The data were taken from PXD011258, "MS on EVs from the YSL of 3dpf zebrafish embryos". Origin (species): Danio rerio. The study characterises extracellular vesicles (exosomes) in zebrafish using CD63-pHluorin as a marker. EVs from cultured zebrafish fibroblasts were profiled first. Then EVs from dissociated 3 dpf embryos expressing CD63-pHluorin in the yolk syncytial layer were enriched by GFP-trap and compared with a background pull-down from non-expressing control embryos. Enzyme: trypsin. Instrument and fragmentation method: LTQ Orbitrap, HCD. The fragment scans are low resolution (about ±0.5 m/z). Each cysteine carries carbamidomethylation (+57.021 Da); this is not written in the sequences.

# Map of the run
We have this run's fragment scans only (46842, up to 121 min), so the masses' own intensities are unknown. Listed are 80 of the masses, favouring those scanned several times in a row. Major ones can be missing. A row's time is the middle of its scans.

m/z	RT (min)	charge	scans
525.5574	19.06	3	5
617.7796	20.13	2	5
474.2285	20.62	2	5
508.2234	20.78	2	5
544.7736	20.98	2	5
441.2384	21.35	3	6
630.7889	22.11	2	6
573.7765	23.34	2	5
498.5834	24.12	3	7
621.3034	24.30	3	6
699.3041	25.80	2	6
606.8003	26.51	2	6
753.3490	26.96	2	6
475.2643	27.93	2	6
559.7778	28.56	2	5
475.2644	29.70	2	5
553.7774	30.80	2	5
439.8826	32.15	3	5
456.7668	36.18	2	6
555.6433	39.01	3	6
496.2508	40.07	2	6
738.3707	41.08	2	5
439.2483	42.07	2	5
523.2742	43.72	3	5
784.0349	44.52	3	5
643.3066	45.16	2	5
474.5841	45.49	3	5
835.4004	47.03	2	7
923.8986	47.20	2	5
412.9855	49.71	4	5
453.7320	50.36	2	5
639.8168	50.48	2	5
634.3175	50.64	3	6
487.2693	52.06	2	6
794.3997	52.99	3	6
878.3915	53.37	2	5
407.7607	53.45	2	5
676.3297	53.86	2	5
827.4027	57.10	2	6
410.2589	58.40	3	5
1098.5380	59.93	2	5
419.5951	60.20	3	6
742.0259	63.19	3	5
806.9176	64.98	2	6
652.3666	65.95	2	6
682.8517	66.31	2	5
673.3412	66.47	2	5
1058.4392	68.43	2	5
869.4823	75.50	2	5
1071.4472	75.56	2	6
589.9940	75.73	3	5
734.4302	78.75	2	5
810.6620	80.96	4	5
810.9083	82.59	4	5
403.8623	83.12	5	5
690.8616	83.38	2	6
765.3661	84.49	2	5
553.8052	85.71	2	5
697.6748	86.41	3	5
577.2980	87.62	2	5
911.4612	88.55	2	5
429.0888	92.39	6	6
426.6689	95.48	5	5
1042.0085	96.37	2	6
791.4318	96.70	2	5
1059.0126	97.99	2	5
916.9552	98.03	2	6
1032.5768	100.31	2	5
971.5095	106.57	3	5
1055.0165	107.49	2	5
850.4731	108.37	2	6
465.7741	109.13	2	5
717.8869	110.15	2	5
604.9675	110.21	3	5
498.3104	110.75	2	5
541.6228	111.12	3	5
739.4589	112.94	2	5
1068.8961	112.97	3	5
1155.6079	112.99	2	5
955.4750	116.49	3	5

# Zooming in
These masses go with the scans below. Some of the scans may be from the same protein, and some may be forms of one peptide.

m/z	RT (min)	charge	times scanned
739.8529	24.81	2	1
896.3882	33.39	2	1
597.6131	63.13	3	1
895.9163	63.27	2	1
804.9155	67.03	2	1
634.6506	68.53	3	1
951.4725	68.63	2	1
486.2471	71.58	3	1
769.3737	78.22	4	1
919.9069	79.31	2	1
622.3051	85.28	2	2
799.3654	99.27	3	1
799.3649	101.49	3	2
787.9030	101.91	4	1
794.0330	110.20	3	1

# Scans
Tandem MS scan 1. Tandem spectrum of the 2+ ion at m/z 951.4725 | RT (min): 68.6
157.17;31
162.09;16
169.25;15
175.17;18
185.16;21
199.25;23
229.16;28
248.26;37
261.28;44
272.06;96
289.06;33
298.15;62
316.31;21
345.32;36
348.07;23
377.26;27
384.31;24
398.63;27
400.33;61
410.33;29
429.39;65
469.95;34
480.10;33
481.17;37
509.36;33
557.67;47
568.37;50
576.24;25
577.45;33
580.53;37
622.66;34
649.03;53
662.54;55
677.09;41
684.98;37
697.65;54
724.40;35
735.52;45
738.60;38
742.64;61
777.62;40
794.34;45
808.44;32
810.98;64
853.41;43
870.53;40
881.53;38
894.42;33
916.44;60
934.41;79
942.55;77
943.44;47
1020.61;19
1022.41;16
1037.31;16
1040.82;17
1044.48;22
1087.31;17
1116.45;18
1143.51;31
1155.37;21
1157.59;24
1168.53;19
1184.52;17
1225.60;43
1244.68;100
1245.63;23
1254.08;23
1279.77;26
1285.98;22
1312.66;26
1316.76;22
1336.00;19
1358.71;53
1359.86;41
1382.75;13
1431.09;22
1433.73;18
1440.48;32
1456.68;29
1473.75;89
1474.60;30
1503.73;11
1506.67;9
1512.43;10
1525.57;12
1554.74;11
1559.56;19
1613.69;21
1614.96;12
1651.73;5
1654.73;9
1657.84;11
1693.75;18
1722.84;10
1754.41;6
Annotation: {"175.17": "y(1) +R", "272.06": "y(2) +P", "400.33": "y(3) +K", "742.64": "y(6) +GVW", "870.53": "y(7) +Q", "1244.68": "y(10) +PNY", "1358.71": "y(11) +N", "1473.75": "y(12) +D", "185.16": "b(2) +SP", "316.31": "b(3) +M", "429.39": "b(4) +I", "1316.76": "b(12)", "568.37": "y(4)-H2O", "724.40": "y(6)-H2O", "1456.68": "y(12)-NH3", "298.15": "b(3)-H2O", "1613.69": "b(14)-NH3", "157.17": "a(2)", "942.55": "parent-H2O²⁺", "1245.63": "y(10) isotope", "1359.86": "y(11) isotope", "1474.60": "y(12) isotope"}
Call: SPMIDNPNYQGVWKPR, probability 99%

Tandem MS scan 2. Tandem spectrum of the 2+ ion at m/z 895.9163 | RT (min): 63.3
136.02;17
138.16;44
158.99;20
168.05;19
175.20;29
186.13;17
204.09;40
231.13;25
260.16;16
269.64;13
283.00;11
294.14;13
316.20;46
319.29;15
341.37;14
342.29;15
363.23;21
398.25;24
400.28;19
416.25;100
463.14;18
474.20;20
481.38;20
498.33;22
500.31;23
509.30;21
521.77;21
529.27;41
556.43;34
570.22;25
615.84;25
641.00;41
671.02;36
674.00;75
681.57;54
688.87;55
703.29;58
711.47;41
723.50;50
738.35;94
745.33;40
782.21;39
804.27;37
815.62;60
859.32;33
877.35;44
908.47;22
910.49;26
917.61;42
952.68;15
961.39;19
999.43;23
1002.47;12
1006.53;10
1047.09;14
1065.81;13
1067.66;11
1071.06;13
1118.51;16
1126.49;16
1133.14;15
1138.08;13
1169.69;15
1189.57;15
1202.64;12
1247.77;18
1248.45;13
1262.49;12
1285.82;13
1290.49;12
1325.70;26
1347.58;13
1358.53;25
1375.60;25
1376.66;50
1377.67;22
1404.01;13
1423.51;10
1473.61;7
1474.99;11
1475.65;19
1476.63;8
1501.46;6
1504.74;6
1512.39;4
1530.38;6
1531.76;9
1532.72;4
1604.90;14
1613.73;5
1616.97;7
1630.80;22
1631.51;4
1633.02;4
Annotation: {"319.29": "y(3) +GDK", "416.25": "y(4) +P", "529.27": "y(5) +L", "859.32": "y(8) +DSK", "1118.51": "y(10) +MQ", "1376.66": "y(12) +EE", "688.87": "y(12)²⁺", "1475.65": "y(13) +V", "738.35": "y(13)²⁺", "316.20": "b(2) +WE", "804.27": "b(6)", "1262.49": "b(10)", "1375.60": "b(11) +L", "398.25": "y(4)-H2O", "1347.58": "a(11)", "1358.53": "b(11)-NH3 or y(12)-H2O", "1377.67": "y(12) isotope", "1476.63": "y(13) isotope"}
Call: WEVEEMQDSKLPGDK, probability 98%

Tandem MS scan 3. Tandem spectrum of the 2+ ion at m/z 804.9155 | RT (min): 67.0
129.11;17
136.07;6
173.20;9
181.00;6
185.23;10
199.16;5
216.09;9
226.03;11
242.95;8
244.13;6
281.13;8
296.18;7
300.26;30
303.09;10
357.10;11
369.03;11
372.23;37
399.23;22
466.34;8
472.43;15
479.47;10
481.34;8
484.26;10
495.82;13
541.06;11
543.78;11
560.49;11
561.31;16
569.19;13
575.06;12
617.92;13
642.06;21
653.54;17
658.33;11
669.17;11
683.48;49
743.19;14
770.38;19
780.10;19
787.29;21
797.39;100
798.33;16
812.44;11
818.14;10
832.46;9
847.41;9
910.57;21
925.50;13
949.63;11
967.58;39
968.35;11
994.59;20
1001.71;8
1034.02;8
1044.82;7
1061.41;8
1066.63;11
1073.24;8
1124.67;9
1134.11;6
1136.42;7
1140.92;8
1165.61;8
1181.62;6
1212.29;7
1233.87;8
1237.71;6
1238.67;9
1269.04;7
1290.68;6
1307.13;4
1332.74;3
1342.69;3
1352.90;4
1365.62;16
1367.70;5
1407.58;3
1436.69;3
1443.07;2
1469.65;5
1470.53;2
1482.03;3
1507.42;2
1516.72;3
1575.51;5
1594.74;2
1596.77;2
Annotation: {"372.23": "y(4)", "797.39": "y(8)", "399.23": "y(8)²⁺", "910.57": "y(9) +L", "967.58": "y(10) +G", "484.26": "y(10)²⁺", "1066.63": "y(11) +V", "1181.62": "y(12) +D", "1365.62": "y(14) +PS", "683.48": "y(14)²⁺", "642.06": "b(6)", "812.44": "b(8) +GL", "1237.71": "b(12)", "129.11": "y(1)-H2O", "226.03": "b(2)-H2O", "216.09": "a(2)", "798.33": "y(8) isotope"}
Call: NEPSDVGLPSIQPGAK, probability 99%

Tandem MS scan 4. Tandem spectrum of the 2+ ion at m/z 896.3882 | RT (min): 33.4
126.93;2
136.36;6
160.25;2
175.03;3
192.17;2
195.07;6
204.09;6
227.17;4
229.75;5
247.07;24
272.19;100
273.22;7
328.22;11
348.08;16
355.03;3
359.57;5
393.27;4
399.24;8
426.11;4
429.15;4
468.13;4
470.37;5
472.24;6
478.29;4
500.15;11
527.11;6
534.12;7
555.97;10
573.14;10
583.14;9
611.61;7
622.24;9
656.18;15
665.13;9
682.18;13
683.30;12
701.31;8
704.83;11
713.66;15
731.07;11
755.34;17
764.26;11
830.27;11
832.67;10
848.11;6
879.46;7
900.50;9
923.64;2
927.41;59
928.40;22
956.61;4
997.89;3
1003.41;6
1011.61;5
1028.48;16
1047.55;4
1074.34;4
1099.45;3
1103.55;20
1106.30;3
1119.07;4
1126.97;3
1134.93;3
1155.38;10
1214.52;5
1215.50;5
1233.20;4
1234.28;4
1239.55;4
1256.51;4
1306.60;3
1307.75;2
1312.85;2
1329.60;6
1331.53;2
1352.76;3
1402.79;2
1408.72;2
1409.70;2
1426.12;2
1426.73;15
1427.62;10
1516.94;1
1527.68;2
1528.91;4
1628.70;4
Annotation: {"175.03": "y(1) +R", "272.19": "y(2) +P", "573.14": "y(5) +GED", "701.31": "y(6) +Q", "830.27": "y(7) +E", "927.41": "y(8) +P", "1028.48": "y(9) +T", "1099.45": "y(10) +A", "1214.52": "y(11) +D", "1329.60": "y(12) +D", "1426.73": "y(13) +P", "713.66": "y(13)²⁺", "1527.68": "y(14) +T", "1628.70": "y(15) +T", "764.26": "b(7)", "1408.72": "y(13)-H2O", "704.83": "y(13)-H2O²⁺", "755.34": "y(14)-H2O²⁺", "247.07": "b(2)-H2O", "348.08": "b(3)-H2O", "665.13": "y(12)²⁺ or a(6)", "928.40": "y(8) isotope", "1427.62": "y(13) isotope"}
Call: YTTPDDATPEQGEDPR, probability 99%

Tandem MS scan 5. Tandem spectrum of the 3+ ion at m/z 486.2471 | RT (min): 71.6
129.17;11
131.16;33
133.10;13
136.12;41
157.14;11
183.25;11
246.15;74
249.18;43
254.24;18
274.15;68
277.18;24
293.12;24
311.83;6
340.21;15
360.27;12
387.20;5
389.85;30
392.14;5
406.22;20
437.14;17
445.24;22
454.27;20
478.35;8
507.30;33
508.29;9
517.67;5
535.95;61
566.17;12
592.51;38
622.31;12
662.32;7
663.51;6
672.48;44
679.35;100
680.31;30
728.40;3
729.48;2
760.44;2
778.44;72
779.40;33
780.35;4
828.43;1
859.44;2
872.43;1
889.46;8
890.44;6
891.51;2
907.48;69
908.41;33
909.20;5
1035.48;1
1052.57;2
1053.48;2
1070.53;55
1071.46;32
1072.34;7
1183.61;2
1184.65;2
Annotation: {"360.27": "y(3) +KGR", "507.30": "y(4) +F", "622.31": "y(5) +D", "311.83": "y(5)²⁺", "340.21": "y(6)²⁺ +G", "907.48": "y(8) +EV", "454.27": "y(8)²⁺", "1070.53": "y(9) +Y", "535.95": "y(9)²⁺", "1183.61": "y(10) +L", "592.51": "y(10)²⁺", "672.48": "y(11)²⁺ +C", "274.15": "b(2) +IC", "387.20": "b(3) +L", "157.14": "y(1)-H2O", "889.46": "y(8)-H2O", "445.24": "y(8)-H2O²⁺", "1053.48": "y(9)-NH3", "246.15": "a(2)", "254.24": "y(4)²⁺ or y(7)-H2O³⁺", "389.85": "y(7)²⁺ or b(6)²⁺", "679.35": "y(6) or b(5)", "778.44": "y(7) or b(6)", "136.12": "Y immonium", "508.29": "y(4) isotope", "908.41": "y(8) isotope", "1071.46": "y(9) isotope", "1184.65": "y(10) isotope"}
Call: ICLYEVGDFKGR, probability 99%

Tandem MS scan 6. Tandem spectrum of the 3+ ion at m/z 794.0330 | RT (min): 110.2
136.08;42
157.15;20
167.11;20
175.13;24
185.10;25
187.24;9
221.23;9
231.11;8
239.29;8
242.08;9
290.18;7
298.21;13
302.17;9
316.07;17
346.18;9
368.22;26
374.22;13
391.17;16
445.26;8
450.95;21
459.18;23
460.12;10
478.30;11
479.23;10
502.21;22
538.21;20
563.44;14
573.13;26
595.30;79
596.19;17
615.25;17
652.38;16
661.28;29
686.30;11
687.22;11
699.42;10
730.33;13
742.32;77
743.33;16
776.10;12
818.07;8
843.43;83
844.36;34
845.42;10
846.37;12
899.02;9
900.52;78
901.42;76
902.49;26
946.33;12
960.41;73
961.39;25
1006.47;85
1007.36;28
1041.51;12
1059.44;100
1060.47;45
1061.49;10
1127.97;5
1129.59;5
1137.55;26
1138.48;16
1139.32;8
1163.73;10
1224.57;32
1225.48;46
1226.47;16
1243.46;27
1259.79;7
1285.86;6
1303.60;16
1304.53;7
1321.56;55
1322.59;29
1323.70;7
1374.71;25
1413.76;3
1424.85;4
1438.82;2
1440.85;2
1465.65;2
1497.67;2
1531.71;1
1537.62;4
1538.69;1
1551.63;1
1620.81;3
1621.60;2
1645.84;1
Annotation: {"175.13": "y(1) +R", "290.18": "y(2) +D", "391.17": "y(3) +T", "538.21": "y(4) +F", "595.30": "y(5) +G", "298.21": "y(5)²⁺", "742.32": "y(6) +F", "843.43": "y(7) +T", "1006.47": "y(8) +Y", "1137.55": "y(9) +M", "1224.57": "y(10) +S", "1321.56": "y(11) +P", "661.28": "y(11)²⁺", "502.21": "b(4)", "615.25": "b(5) +I", "730.33": "b(6) +D", "960.41": "b(8) +DD", "1059.44": "b(9) +V", "1243.46": "b(11) +PS", "1374.71": "b(12) +M", "1537.62": "b(13) +Y", "157.15": "y(1)-H2O", "374.22": "y(3)-NH3", "1303.60": "y(11)-H2O", "652.38": "y(11)-H2O²⁺", "242.08": "b(2)-H2O", "1041.51": "b(9)-H2O", "1620.81": "b(14)-H2O", "136.08": "Y immonium", "596.19": "y(5) isotope", "743.33": "y(6) isotope", "844.36": "y(7) isotope", "961.39": "b(8) isotope", "1007.36": "y(8) isotope", "1060.47": "b(9) isotope", "1138.48": "y(9) isotope", "1322.59": "y(11) isotope", "1538.69": "b(13) isotope"}
Call: KMEIIDDDVPSMYTFGFTDR, probability 99%

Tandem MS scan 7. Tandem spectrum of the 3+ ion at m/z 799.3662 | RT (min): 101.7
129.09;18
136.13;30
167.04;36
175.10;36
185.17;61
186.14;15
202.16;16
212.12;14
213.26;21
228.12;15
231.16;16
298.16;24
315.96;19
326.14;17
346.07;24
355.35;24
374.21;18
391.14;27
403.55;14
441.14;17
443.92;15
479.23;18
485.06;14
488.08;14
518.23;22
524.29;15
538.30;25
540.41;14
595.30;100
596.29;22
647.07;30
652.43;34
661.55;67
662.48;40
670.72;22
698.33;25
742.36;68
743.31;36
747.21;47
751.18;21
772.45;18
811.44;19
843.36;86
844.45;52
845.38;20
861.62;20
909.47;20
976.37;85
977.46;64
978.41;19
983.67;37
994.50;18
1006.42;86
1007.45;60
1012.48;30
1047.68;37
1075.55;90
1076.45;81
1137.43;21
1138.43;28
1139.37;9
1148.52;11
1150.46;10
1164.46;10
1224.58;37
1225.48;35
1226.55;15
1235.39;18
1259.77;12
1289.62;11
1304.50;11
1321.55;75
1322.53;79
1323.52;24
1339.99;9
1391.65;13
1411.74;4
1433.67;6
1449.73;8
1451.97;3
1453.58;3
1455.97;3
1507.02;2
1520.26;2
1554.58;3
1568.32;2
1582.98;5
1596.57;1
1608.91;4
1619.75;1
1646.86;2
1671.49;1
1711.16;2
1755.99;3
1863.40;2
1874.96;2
Compared with scan 6, this peptide measures about 16.00 Da heavier. Recurring here: that scan's y(5)²⁺, y(6), y(7), y(8), y(9), y(10), y(11) and y(11)²⁺. Moved by the same mass: scan 6's b(4) to 518.23, b(8) to 976.37, b(9) to 1075.55.
Annotation: {"175.10": "y(1) +R", "391.14": "y(3) +TD", "595.30": "y(5) +GF", "298.16": "y(5)²⁺", "742.36": "y(6) +F", "843.36": "y(7) +T", "1006.42": "y(8) +Y", "1137.43": "y(9) +M", "1224.58": "y(10) +S", "1321.55": "y(11) +P", "661.55": "y(11)²⁺", "518.23": "b(4)", "976.37": "b(8)", "1075.55": "b(9) +V", "1304.50": "y(11)-NH3", "652.43": "y(11)-H2O²⁺", "994.50": "b(17)-H2O²⁺", "538.30": "y(4) or b(9)²⁺", "136.13": "Y immonium", "596.29": "y(5) isotope", "743.31": "y(6) isotope", "844.45": "y(7) isotope", "977.46": "b(8) isotope", "1007.45": "y(8) isotope", "1225.48": "y(10) isotope"}
Call: KM[Oxidation]EIIDDDVPSMYTFGFTDR, probability 99%

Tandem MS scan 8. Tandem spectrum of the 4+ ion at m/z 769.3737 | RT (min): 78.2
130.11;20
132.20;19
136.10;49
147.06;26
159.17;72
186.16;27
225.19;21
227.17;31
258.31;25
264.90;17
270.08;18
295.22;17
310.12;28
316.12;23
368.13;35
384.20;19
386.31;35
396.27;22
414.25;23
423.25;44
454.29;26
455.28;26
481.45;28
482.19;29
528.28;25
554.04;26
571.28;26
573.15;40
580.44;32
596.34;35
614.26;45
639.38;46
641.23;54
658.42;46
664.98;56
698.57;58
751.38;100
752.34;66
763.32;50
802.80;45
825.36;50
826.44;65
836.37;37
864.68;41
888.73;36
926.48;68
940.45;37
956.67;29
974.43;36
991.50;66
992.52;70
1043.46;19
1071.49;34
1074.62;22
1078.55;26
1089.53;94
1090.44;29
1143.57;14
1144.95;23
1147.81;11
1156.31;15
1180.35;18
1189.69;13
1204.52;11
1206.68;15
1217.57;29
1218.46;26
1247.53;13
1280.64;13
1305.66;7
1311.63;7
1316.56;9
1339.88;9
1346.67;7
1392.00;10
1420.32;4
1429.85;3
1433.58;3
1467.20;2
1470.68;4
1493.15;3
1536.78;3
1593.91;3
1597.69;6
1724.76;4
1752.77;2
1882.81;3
Annotation: none
Call: unidentified

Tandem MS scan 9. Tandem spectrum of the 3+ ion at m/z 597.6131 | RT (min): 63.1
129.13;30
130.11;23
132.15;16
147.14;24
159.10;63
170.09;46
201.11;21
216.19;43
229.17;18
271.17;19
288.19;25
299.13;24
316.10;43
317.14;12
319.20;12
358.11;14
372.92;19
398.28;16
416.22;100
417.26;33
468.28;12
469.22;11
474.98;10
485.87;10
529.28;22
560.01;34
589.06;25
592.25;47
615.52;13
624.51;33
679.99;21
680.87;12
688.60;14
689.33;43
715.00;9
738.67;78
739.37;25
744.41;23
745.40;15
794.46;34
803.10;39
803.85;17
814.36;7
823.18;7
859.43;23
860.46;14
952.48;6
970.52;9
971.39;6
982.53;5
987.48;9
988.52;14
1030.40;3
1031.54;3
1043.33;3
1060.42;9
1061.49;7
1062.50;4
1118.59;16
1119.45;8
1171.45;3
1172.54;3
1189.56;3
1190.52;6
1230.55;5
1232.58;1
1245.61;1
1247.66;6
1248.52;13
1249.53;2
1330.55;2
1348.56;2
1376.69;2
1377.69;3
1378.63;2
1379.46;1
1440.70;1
Same neutral mass as scan 2, in a different charge state and at about the same time. Recurring here: that scan's b(2), y(3), y(4), y(5), y(8), y(10), y(12) and y(13)²⁺.
Annotation: {"147.14": "y(1) +K", "319.20": "y(3) +GD", "416.22": "y(4) +P", "529.28": "y(5) +L", "744.41": "y(7) +SK", "372.92": "y(7)²⁺", "859.43": "y(8) +D", "987.48": "y(9) +Q", "1118.59": "y(10) +M", "560.01": "y(10)²⁺", "1247.66": "y(11) +E", "624.51": "y(11)²⁺", "1376.69": "y(12) +E", "738.67": "y(13)²⁺ +V", "803.10": "y(14)²⁺ +E", "316.10": "b(2) +WE", "823.18": "b(14)²⁺", "129.13": "y(1)-H2O", "398.28": "y(4)-H2O", "1230.55": "y(11)-NH3", "615.52": "y(11)-H2O²⁺", "299.13": "b(2)-NH3", "1030.40": "b(8)-NH3", "288.19": "a(2)", "688.60": "b(11)²⁺ or y(12)²⁺", "159.10": "W immonium", "417.26": "y(4) isotope", "860.46": "y(8) isotope", "1119.45": "y(10) isotope"}
Call: WEVEEMQDSKLPGDK, probability 99%

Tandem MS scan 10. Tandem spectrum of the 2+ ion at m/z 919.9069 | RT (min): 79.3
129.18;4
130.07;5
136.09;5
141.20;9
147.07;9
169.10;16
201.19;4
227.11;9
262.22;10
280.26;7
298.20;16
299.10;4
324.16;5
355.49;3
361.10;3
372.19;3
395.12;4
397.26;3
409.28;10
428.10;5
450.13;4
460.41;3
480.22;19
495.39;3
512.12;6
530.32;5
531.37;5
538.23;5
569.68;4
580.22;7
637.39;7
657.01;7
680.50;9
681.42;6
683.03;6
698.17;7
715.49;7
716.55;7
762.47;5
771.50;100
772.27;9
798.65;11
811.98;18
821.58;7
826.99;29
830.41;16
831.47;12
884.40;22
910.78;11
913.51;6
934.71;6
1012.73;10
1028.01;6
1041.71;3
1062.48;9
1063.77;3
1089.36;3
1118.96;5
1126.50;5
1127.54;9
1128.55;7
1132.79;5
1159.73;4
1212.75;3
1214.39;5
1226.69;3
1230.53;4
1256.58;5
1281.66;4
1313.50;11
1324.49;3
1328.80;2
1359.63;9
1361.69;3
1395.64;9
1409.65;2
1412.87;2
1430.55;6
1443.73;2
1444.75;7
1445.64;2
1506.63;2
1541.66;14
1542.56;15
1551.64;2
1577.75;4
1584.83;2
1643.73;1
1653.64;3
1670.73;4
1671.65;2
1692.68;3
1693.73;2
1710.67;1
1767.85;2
Annotation: {"147.07": "y(1) +K", "262.22": "y(2) +D", "409.28": "y(3) +F", "480.22": "y(4) +A", "1127.54": "y(9)", "1256.58": "y(10) +E", "1313.50": "y(11) +G", "1444.75": "y(12) +M", "1541.66": "y(13) +P", "771.50": "y(13)²⁺", "1670.73": "y(14) +E", "1767.85": "y(15) +P", "884.40": "y(15)²⁺", "169.10": "b(2) +AP", "298.20": "b(3) +E", "395.12": "b(4) +P", "1230.53": "b(11)", "1359.63": "b(12) +E", "1430.55": "b(13) +A", "1577.75": "b(14) +F", "1692.68": "b(15) +D", "129.18": "y(1)-H2O", "130.07": "y(1)-NH3", "1653.64": "y(14)-NH3", "826.99": "y(14)-H2O²⁺", "280.26": "b(3)-H2O", "141.20": "a(2)", "680.50": "y(6) or b(12)²⁺", "910.78": "parent-H2O²⁺", "136.09": "Y immonium", "1128.55": "y(9) isotope", "1445.64": "y(12) isotope", "1542.56": "y(13) isotope", "1671.65": "y(14) isotope", "1693.73": "b(15) isotope"}
Call: APEPMGEHYFAEAFDK, probability 99%

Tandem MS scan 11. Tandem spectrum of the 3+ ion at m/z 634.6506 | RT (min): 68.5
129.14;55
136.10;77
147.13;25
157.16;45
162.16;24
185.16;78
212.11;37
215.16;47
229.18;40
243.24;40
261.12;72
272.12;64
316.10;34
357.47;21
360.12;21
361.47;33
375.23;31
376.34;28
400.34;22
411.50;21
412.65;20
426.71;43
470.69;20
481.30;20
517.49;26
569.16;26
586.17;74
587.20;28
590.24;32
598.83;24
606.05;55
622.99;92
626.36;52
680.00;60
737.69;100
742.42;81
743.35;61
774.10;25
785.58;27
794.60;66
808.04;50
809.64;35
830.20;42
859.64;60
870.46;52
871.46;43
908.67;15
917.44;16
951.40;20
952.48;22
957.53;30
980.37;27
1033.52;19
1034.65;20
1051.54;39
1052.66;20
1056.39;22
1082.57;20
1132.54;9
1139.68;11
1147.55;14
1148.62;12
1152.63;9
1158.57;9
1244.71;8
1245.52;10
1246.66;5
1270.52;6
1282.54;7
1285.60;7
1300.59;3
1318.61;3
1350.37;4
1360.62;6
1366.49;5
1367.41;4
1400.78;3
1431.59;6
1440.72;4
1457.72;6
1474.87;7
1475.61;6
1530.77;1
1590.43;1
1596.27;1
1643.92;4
The same neutral mass as scan 1, in a different charge state and at about the same time. Recurring here: that scan's b(2), b(3), y(2), y(3), y(6), y(7) and y(10).
Annotation: {"272.12": "y(2) +PR", "400.34": "y(3) +K", "586.17": "y(4) +W", "742.42": "y(6) +GV", "870.46": "y(7) +Q", "1033.52": "y(8) +Y", "517.49": "y(8)²⁺", "1147.55": "y(9) +N", "1244.71": "y(10) +P", "622.99": "y(10)²⁺", "680.00": "y(11)²⁺ +N", "737.69": "y(12)²⁺ +D", "859.64": "y(14)²⁺ +MI", "185.16": "b(2) +SP", "316.10": "b(3) +M", "157.16": "a(2) or y(1)-H2O", "136.10": "Y immonium", "587.20": "y(4) isotope", "1148.62": "y(9) isotope"}
Call: SPMIDNPNYQGVWKPR, probability 99%

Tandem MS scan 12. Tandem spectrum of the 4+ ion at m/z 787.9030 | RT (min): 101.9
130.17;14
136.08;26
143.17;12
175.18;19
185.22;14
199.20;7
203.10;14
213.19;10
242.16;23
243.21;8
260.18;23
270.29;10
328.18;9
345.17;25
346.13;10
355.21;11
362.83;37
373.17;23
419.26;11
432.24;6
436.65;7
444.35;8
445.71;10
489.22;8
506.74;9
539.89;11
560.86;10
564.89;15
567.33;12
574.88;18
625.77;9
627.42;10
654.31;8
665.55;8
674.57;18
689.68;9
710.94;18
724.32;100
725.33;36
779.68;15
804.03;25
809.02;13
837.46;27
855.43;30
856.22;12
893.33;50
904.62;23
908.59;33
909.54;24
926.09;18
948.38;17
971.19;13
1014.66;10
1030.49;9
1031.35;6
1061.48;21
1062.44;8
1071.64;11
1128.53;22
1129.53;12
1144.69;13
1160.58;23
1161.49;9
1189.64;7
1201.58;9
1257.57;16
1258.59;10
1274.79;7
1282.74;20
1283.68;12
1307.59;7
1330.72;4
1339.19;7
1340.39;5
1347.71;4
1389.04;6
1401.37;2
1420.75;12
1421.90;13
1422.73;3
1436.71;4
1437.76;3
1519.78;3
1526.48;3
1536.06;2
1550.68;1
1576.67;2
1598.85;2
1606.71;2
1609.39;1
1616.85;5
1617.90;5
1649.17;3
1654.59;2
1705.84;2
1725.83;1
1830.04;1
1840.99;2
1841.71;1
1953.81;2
Annotation: none
Call: not identified

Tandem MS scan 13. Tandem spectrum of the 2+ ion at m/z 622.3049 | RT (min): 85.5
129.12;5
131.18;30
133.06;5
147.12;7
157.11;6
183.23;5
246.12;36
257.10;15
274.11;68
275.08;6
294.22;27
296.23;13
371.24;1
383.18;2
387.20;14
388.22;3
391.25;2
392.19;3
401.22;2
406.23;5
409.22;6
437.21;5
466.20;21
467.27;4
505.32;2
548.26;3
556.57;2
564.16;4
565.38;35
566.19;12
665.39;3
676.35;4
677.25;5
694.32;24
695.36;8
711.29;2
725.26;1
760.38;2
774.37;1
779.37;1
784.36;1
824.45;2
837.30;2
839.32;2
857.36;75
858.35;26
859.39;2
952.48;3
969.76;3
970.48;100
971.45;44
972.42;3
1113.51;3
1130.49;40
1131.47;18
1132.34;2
Compared with scan 5, this peptide measures about 213.12 Da lighter. The peaks in common include scan 5's b(2) and b(3). Moved by the same mass: scan 5's y(3) to 147.12 (y(1) here), y(4) to 294.22 (y(2) here), y(5) to 409.22 (y(3) here), y(8) to 694.32 (y(6) here), y(9) to 857.36 (y(7) here).
Annotation: {"147.12": "y(1) +K", "294.22": "y(2) +F", "409.22": "y(3) +D", "466.20": "y(4) +G", "565.38": "y(5) +V", "694.32": "y(6) +E", "857.36": "y(7) +Y", "970.48": "y(8) +L", "1130.49": "y(9) +C", "274.11": "b(2) +IC", "387.20": "b(3) +L", "129.12": "y(1)-H2O", "391.25": "y(3)-H2O", "392.19": "y(3)-NH3", "548.26": "y(5)-NH3", "676.35": "y(6)-H2O", "677.25": "y(6)-NH3", "952.48": "y(8)-H2O", "1113.51": "y(9)-NH3", "257.10": "b(2)-NH3", "760.38": "b(6)-H2O", "246.12": "a(2)", "388.22": "b(3) isotope", "467.27": "y(4) isotope", "566.19": "y(5) isotope", "695.36": "y(6) isotope", "858.35": "y(7) isotope", "971.45": "y(8) isotope", "1131.47": "y(9) isotope"}
Call: ICLYEVGDFK, probability 99%

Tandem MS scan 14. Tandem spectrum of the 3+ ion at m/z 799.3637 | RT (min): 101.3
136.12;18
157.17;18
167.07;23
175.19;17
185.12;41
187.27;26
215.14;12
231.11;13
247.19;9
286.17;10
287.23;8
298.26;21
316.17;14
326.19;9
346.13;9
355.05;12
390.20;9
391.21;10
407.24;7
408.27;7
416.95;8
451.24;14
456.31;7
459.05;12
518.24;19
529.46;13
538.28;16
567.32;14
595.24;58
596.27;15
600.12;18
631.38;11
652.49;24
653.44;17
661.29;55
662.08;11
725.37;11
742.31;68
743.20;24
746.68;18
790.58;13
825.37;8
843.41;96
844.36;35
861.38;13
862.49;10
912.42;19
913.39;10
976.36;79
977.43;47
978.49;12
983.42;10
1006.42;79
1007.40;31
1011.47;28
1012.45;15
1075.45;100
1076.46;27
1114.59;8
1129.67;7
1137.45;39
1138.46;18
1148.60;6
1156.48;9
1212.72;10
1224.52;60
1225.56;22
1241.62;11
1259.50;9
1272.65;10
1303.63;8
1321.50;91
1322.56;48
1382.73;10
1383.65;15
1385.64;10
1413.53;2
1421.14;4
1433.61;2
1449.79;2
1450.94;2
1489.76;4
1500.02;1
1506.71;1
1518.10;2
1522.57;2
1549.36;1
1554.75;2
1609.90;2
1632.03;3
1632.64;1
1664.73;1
The same precursor as scan 7 and at about the same time. The peaks in common include scan 7's y(5)²⁺, y(6), y(7), y(8), y(9), y(10), y(11) and y(11)²⁺.
Annotation: {"175.19": "y(1) +R", "391.21": "y(3) +TD", "595.24": "y(5) +GF", "298.26": "y(5)²⁺", "742.31": "y(6) +F", "843.41": "y(7) +T", "1006.42": "y(8) +Y", "1137.45": "y(9) +M", "1224.52": "y(10) +S", "1321.50": "y(11) +P", "661.29": "y(11)²⁺", "518.24": "b(4)", "631.38": "b(5) +I", "316.17": "b(5)²⁺", "861.38": "b(7) +DD", "976.36": "b(8) +D", "1075.45": "b(9) +V", "1259.50": "b(11) +PS", "725.37": "y(6)-NH3", "825.37": "y(7)-H2O", "1303.63": "y(11)-H2O", "652.49": "y(11)-H2O²⁺", "538.28": "y(4) or b(9)²⁺", "136.12": "Y immonium", "596.27": "y(5) isotope", "743.20": "y(6) isotope", "844.36": "y(7) isotope", "977.43": "b(8) isotope", "1007.40": "y(8) isotope", "1076.46": "b(9) isotope", "1138.46": "y(9) isotope", "1225.56": "y(10) isotope", "1322.56": "y(11) isotope"}
Call: KM[Oxidation]EIIDDDVPSMYTFGFTDR, probability 99%

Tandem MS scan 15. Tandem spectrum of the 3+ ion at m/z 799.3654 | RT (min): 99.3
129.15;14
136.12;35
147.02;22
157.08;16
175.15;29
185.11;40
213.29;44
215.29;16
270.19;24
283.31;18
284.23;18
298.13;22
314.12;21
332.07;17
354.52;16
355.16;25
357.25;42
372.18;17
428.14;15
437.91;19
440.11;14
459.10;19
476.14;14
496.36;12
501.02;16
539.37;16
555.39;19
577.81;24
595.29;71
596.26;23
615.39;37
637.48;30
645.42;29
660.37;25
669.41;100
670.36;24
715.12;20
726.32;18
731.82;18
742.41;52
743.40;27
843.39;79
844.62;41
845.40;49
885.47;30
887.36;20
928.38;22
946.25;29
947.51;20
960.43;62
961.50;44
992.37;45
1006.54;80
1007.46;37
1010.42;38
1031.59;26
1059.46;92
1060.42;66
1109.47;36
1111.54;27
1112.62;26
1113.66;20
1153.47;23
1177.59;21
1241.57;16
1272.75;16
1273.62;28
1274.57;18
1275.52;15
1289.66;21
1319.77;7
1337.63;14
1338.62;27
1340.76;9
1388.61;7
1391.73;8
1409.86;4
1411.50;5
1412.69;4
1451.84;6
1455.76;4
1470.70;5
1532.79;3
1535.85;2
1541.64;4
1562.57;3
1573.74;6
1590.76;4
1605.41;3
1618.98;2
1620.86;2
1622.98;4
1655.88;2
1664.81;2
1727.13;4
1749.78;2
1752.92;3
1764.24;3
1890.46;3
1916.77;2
The same precursor as scan 7, but 2 min earlier. A modification may sit on another residue here, which would move the fragments between the two sites. Recurring here: scan 7's y(1), y(5), y(5)²⁺, y(6), y(7) and y(8).
Annotation: {"175.15": "y(1) +R", "595.29": "y(5)", "298.13": "y(5)²⁺", "742.41": "y(6) +F", "843.39": "y(7) +T", "1006.54": "y(8) +Y", "1153.47": "y(9) +M[Oxidation]", "1337.63": "y(11) +PS", "669.41": "y(11)²⁺", "615.39": "b(5)", "845.40": "b(7) +DD", "960.43": "b(8) +D", "1059.46": "b(9) +V", "1111.54": "b(19)²⁺", "157.08": "y(1)-H2O", "660.37": "y(11)-H2O²⁺", "372.18": "b(3)-NH3", "136.12": "Y immonium", "596.26": "y(5) isotope", "743.40": "y(6) isotope", "961.50": "b(8) isotope", "1007.46": "y(8) isotope", "1060.42": "b(9) isotope"}
Call: KMEIIDDDVPSM[Oxidation]YTFGFTDR, probability 99%

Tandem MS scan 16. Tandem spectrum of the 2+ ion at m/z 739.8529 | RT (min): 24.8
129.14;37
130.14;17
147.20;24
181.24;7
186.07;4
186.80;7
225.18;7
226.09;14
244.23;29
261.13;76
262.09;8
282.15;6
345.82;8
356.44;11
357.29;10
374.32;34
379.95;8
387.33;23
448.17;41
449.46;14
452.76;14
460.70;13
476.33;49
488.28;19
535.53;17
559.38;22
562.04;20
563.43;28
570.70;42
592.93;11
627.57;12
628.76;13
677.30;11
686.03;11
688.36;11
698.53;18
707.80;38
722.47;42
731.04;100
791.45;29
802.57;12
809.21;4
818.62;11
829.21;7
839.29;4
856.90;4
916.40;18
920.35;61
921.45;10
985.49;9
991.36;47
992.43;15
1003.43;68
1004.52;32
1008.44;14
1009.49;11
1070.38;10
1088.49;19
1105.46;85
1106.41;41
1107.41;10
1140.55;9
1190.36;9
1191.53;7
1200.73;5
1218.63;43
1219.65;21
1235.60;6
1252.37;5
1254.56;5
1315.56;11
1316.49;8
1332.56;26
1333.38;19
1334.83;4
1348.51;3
Annotation: {"147.20": "y(1) +K", "261.13": "y(2) +N", "374.32": "y(3) +I", "488.28": "y(4) +N", "559.38": "y(5) +A", "688.36": "y(6) +E", "802.57": "y(7) +N", "916.40": "y(8) +N", "1003.43": "y(9) +S", "1140.55": "y(10) +H", "570.70": "y(10)²⁺", "627.57": "y(11)²⁺ +L", "226.09": "b(2) +[Gln->pyro-Glu]-QN", "476.33": "b(4) +LH", "563.43": "b(5) +S", "677.30": "b(6) +N", "791.45": "b(7) +N", "920.35": "b(8) +E", "991.36": "b(9) +A", "1105.46": "b(10) +N", "1218.63": "b(11) +I", "1332.56": "b(12) +N", "129.14": "y(1)-H2O", "244.23": "y(2)-NH3", "985.49": "y(9)-H2O", "1235.60": "y(11)-H2O", "1088.49": "b(10)-NH3", "1200.73": "b(11)-H2O", "1315.56": "b(12)-NH3", "731.04": "parent-H2O²⁺", "921.45": "b(8) isotope", "992.43": "b(9) isotope", "1004.52": "y(9) isotope", "1106.41": "b(10) isotope", "1219.65": "b(11) isotope", "1316.49": "b(12)-NH3 isotope", "1333.38": "b(12) isotope"}
Call: [Gln->pyro-Glu]-QNLHSNNEANINK, probability 99%

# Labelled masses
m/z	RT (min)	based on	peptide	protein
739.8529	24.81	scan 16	[Gln->pyro-Glu]-QNLHSNNEANINK	wu:fa11g10
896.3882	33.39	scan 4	YTTPDDATPEQGEDPR	gnas
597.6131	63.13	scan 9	WEVEEMQDSKLPGDK	canx
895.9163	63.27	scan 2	WEVEEMQDSKLPGDK	canx
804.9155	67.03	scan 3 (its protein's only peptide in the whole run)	NEPSDVGLPSIQPGAK	slc37a4b (rests on one peptide)
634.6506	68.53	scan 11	SPMIDNPNYQGVWKPR	canx
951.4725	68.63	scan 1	SPMIDNPNYQGVWKPR	canx
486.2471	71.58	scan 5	ICLYEVGDFKGR	crybb1l2
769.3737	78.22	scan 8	not assigned	-
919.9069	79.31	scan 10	APEPMGEHYFAEAFDK	canx
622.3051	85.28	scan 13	ICLYEVGDFK	crybb1l2
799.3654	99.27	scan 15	KMEIIDDDVPSM[Oxidation]YTFGFTDR	crybb1l2
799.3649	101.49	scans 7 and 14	KM[Oxidation]EIIDDDVPSMYTFGFTDR	crybb1l2
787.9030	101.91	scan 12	not assigned	-
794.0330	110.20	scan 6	KMEIIDDDVPSMYTFGFTDR	crybb1l2

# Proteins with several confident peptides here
- Scans 1, 2, 9, 10 and 11: 3 peptides of Calnexin (canx, F1QKS4). These scans cover residues 70-85, 112-126 and 393-408 of its 600 residues.
- Scans 5, 6, 7, 13, 14 and 15: 3 peptides of Crystallin, beta B1,-like 2 (crybb1l2, A7E2K5). These scans cover residues 124-155 of its 221 residues.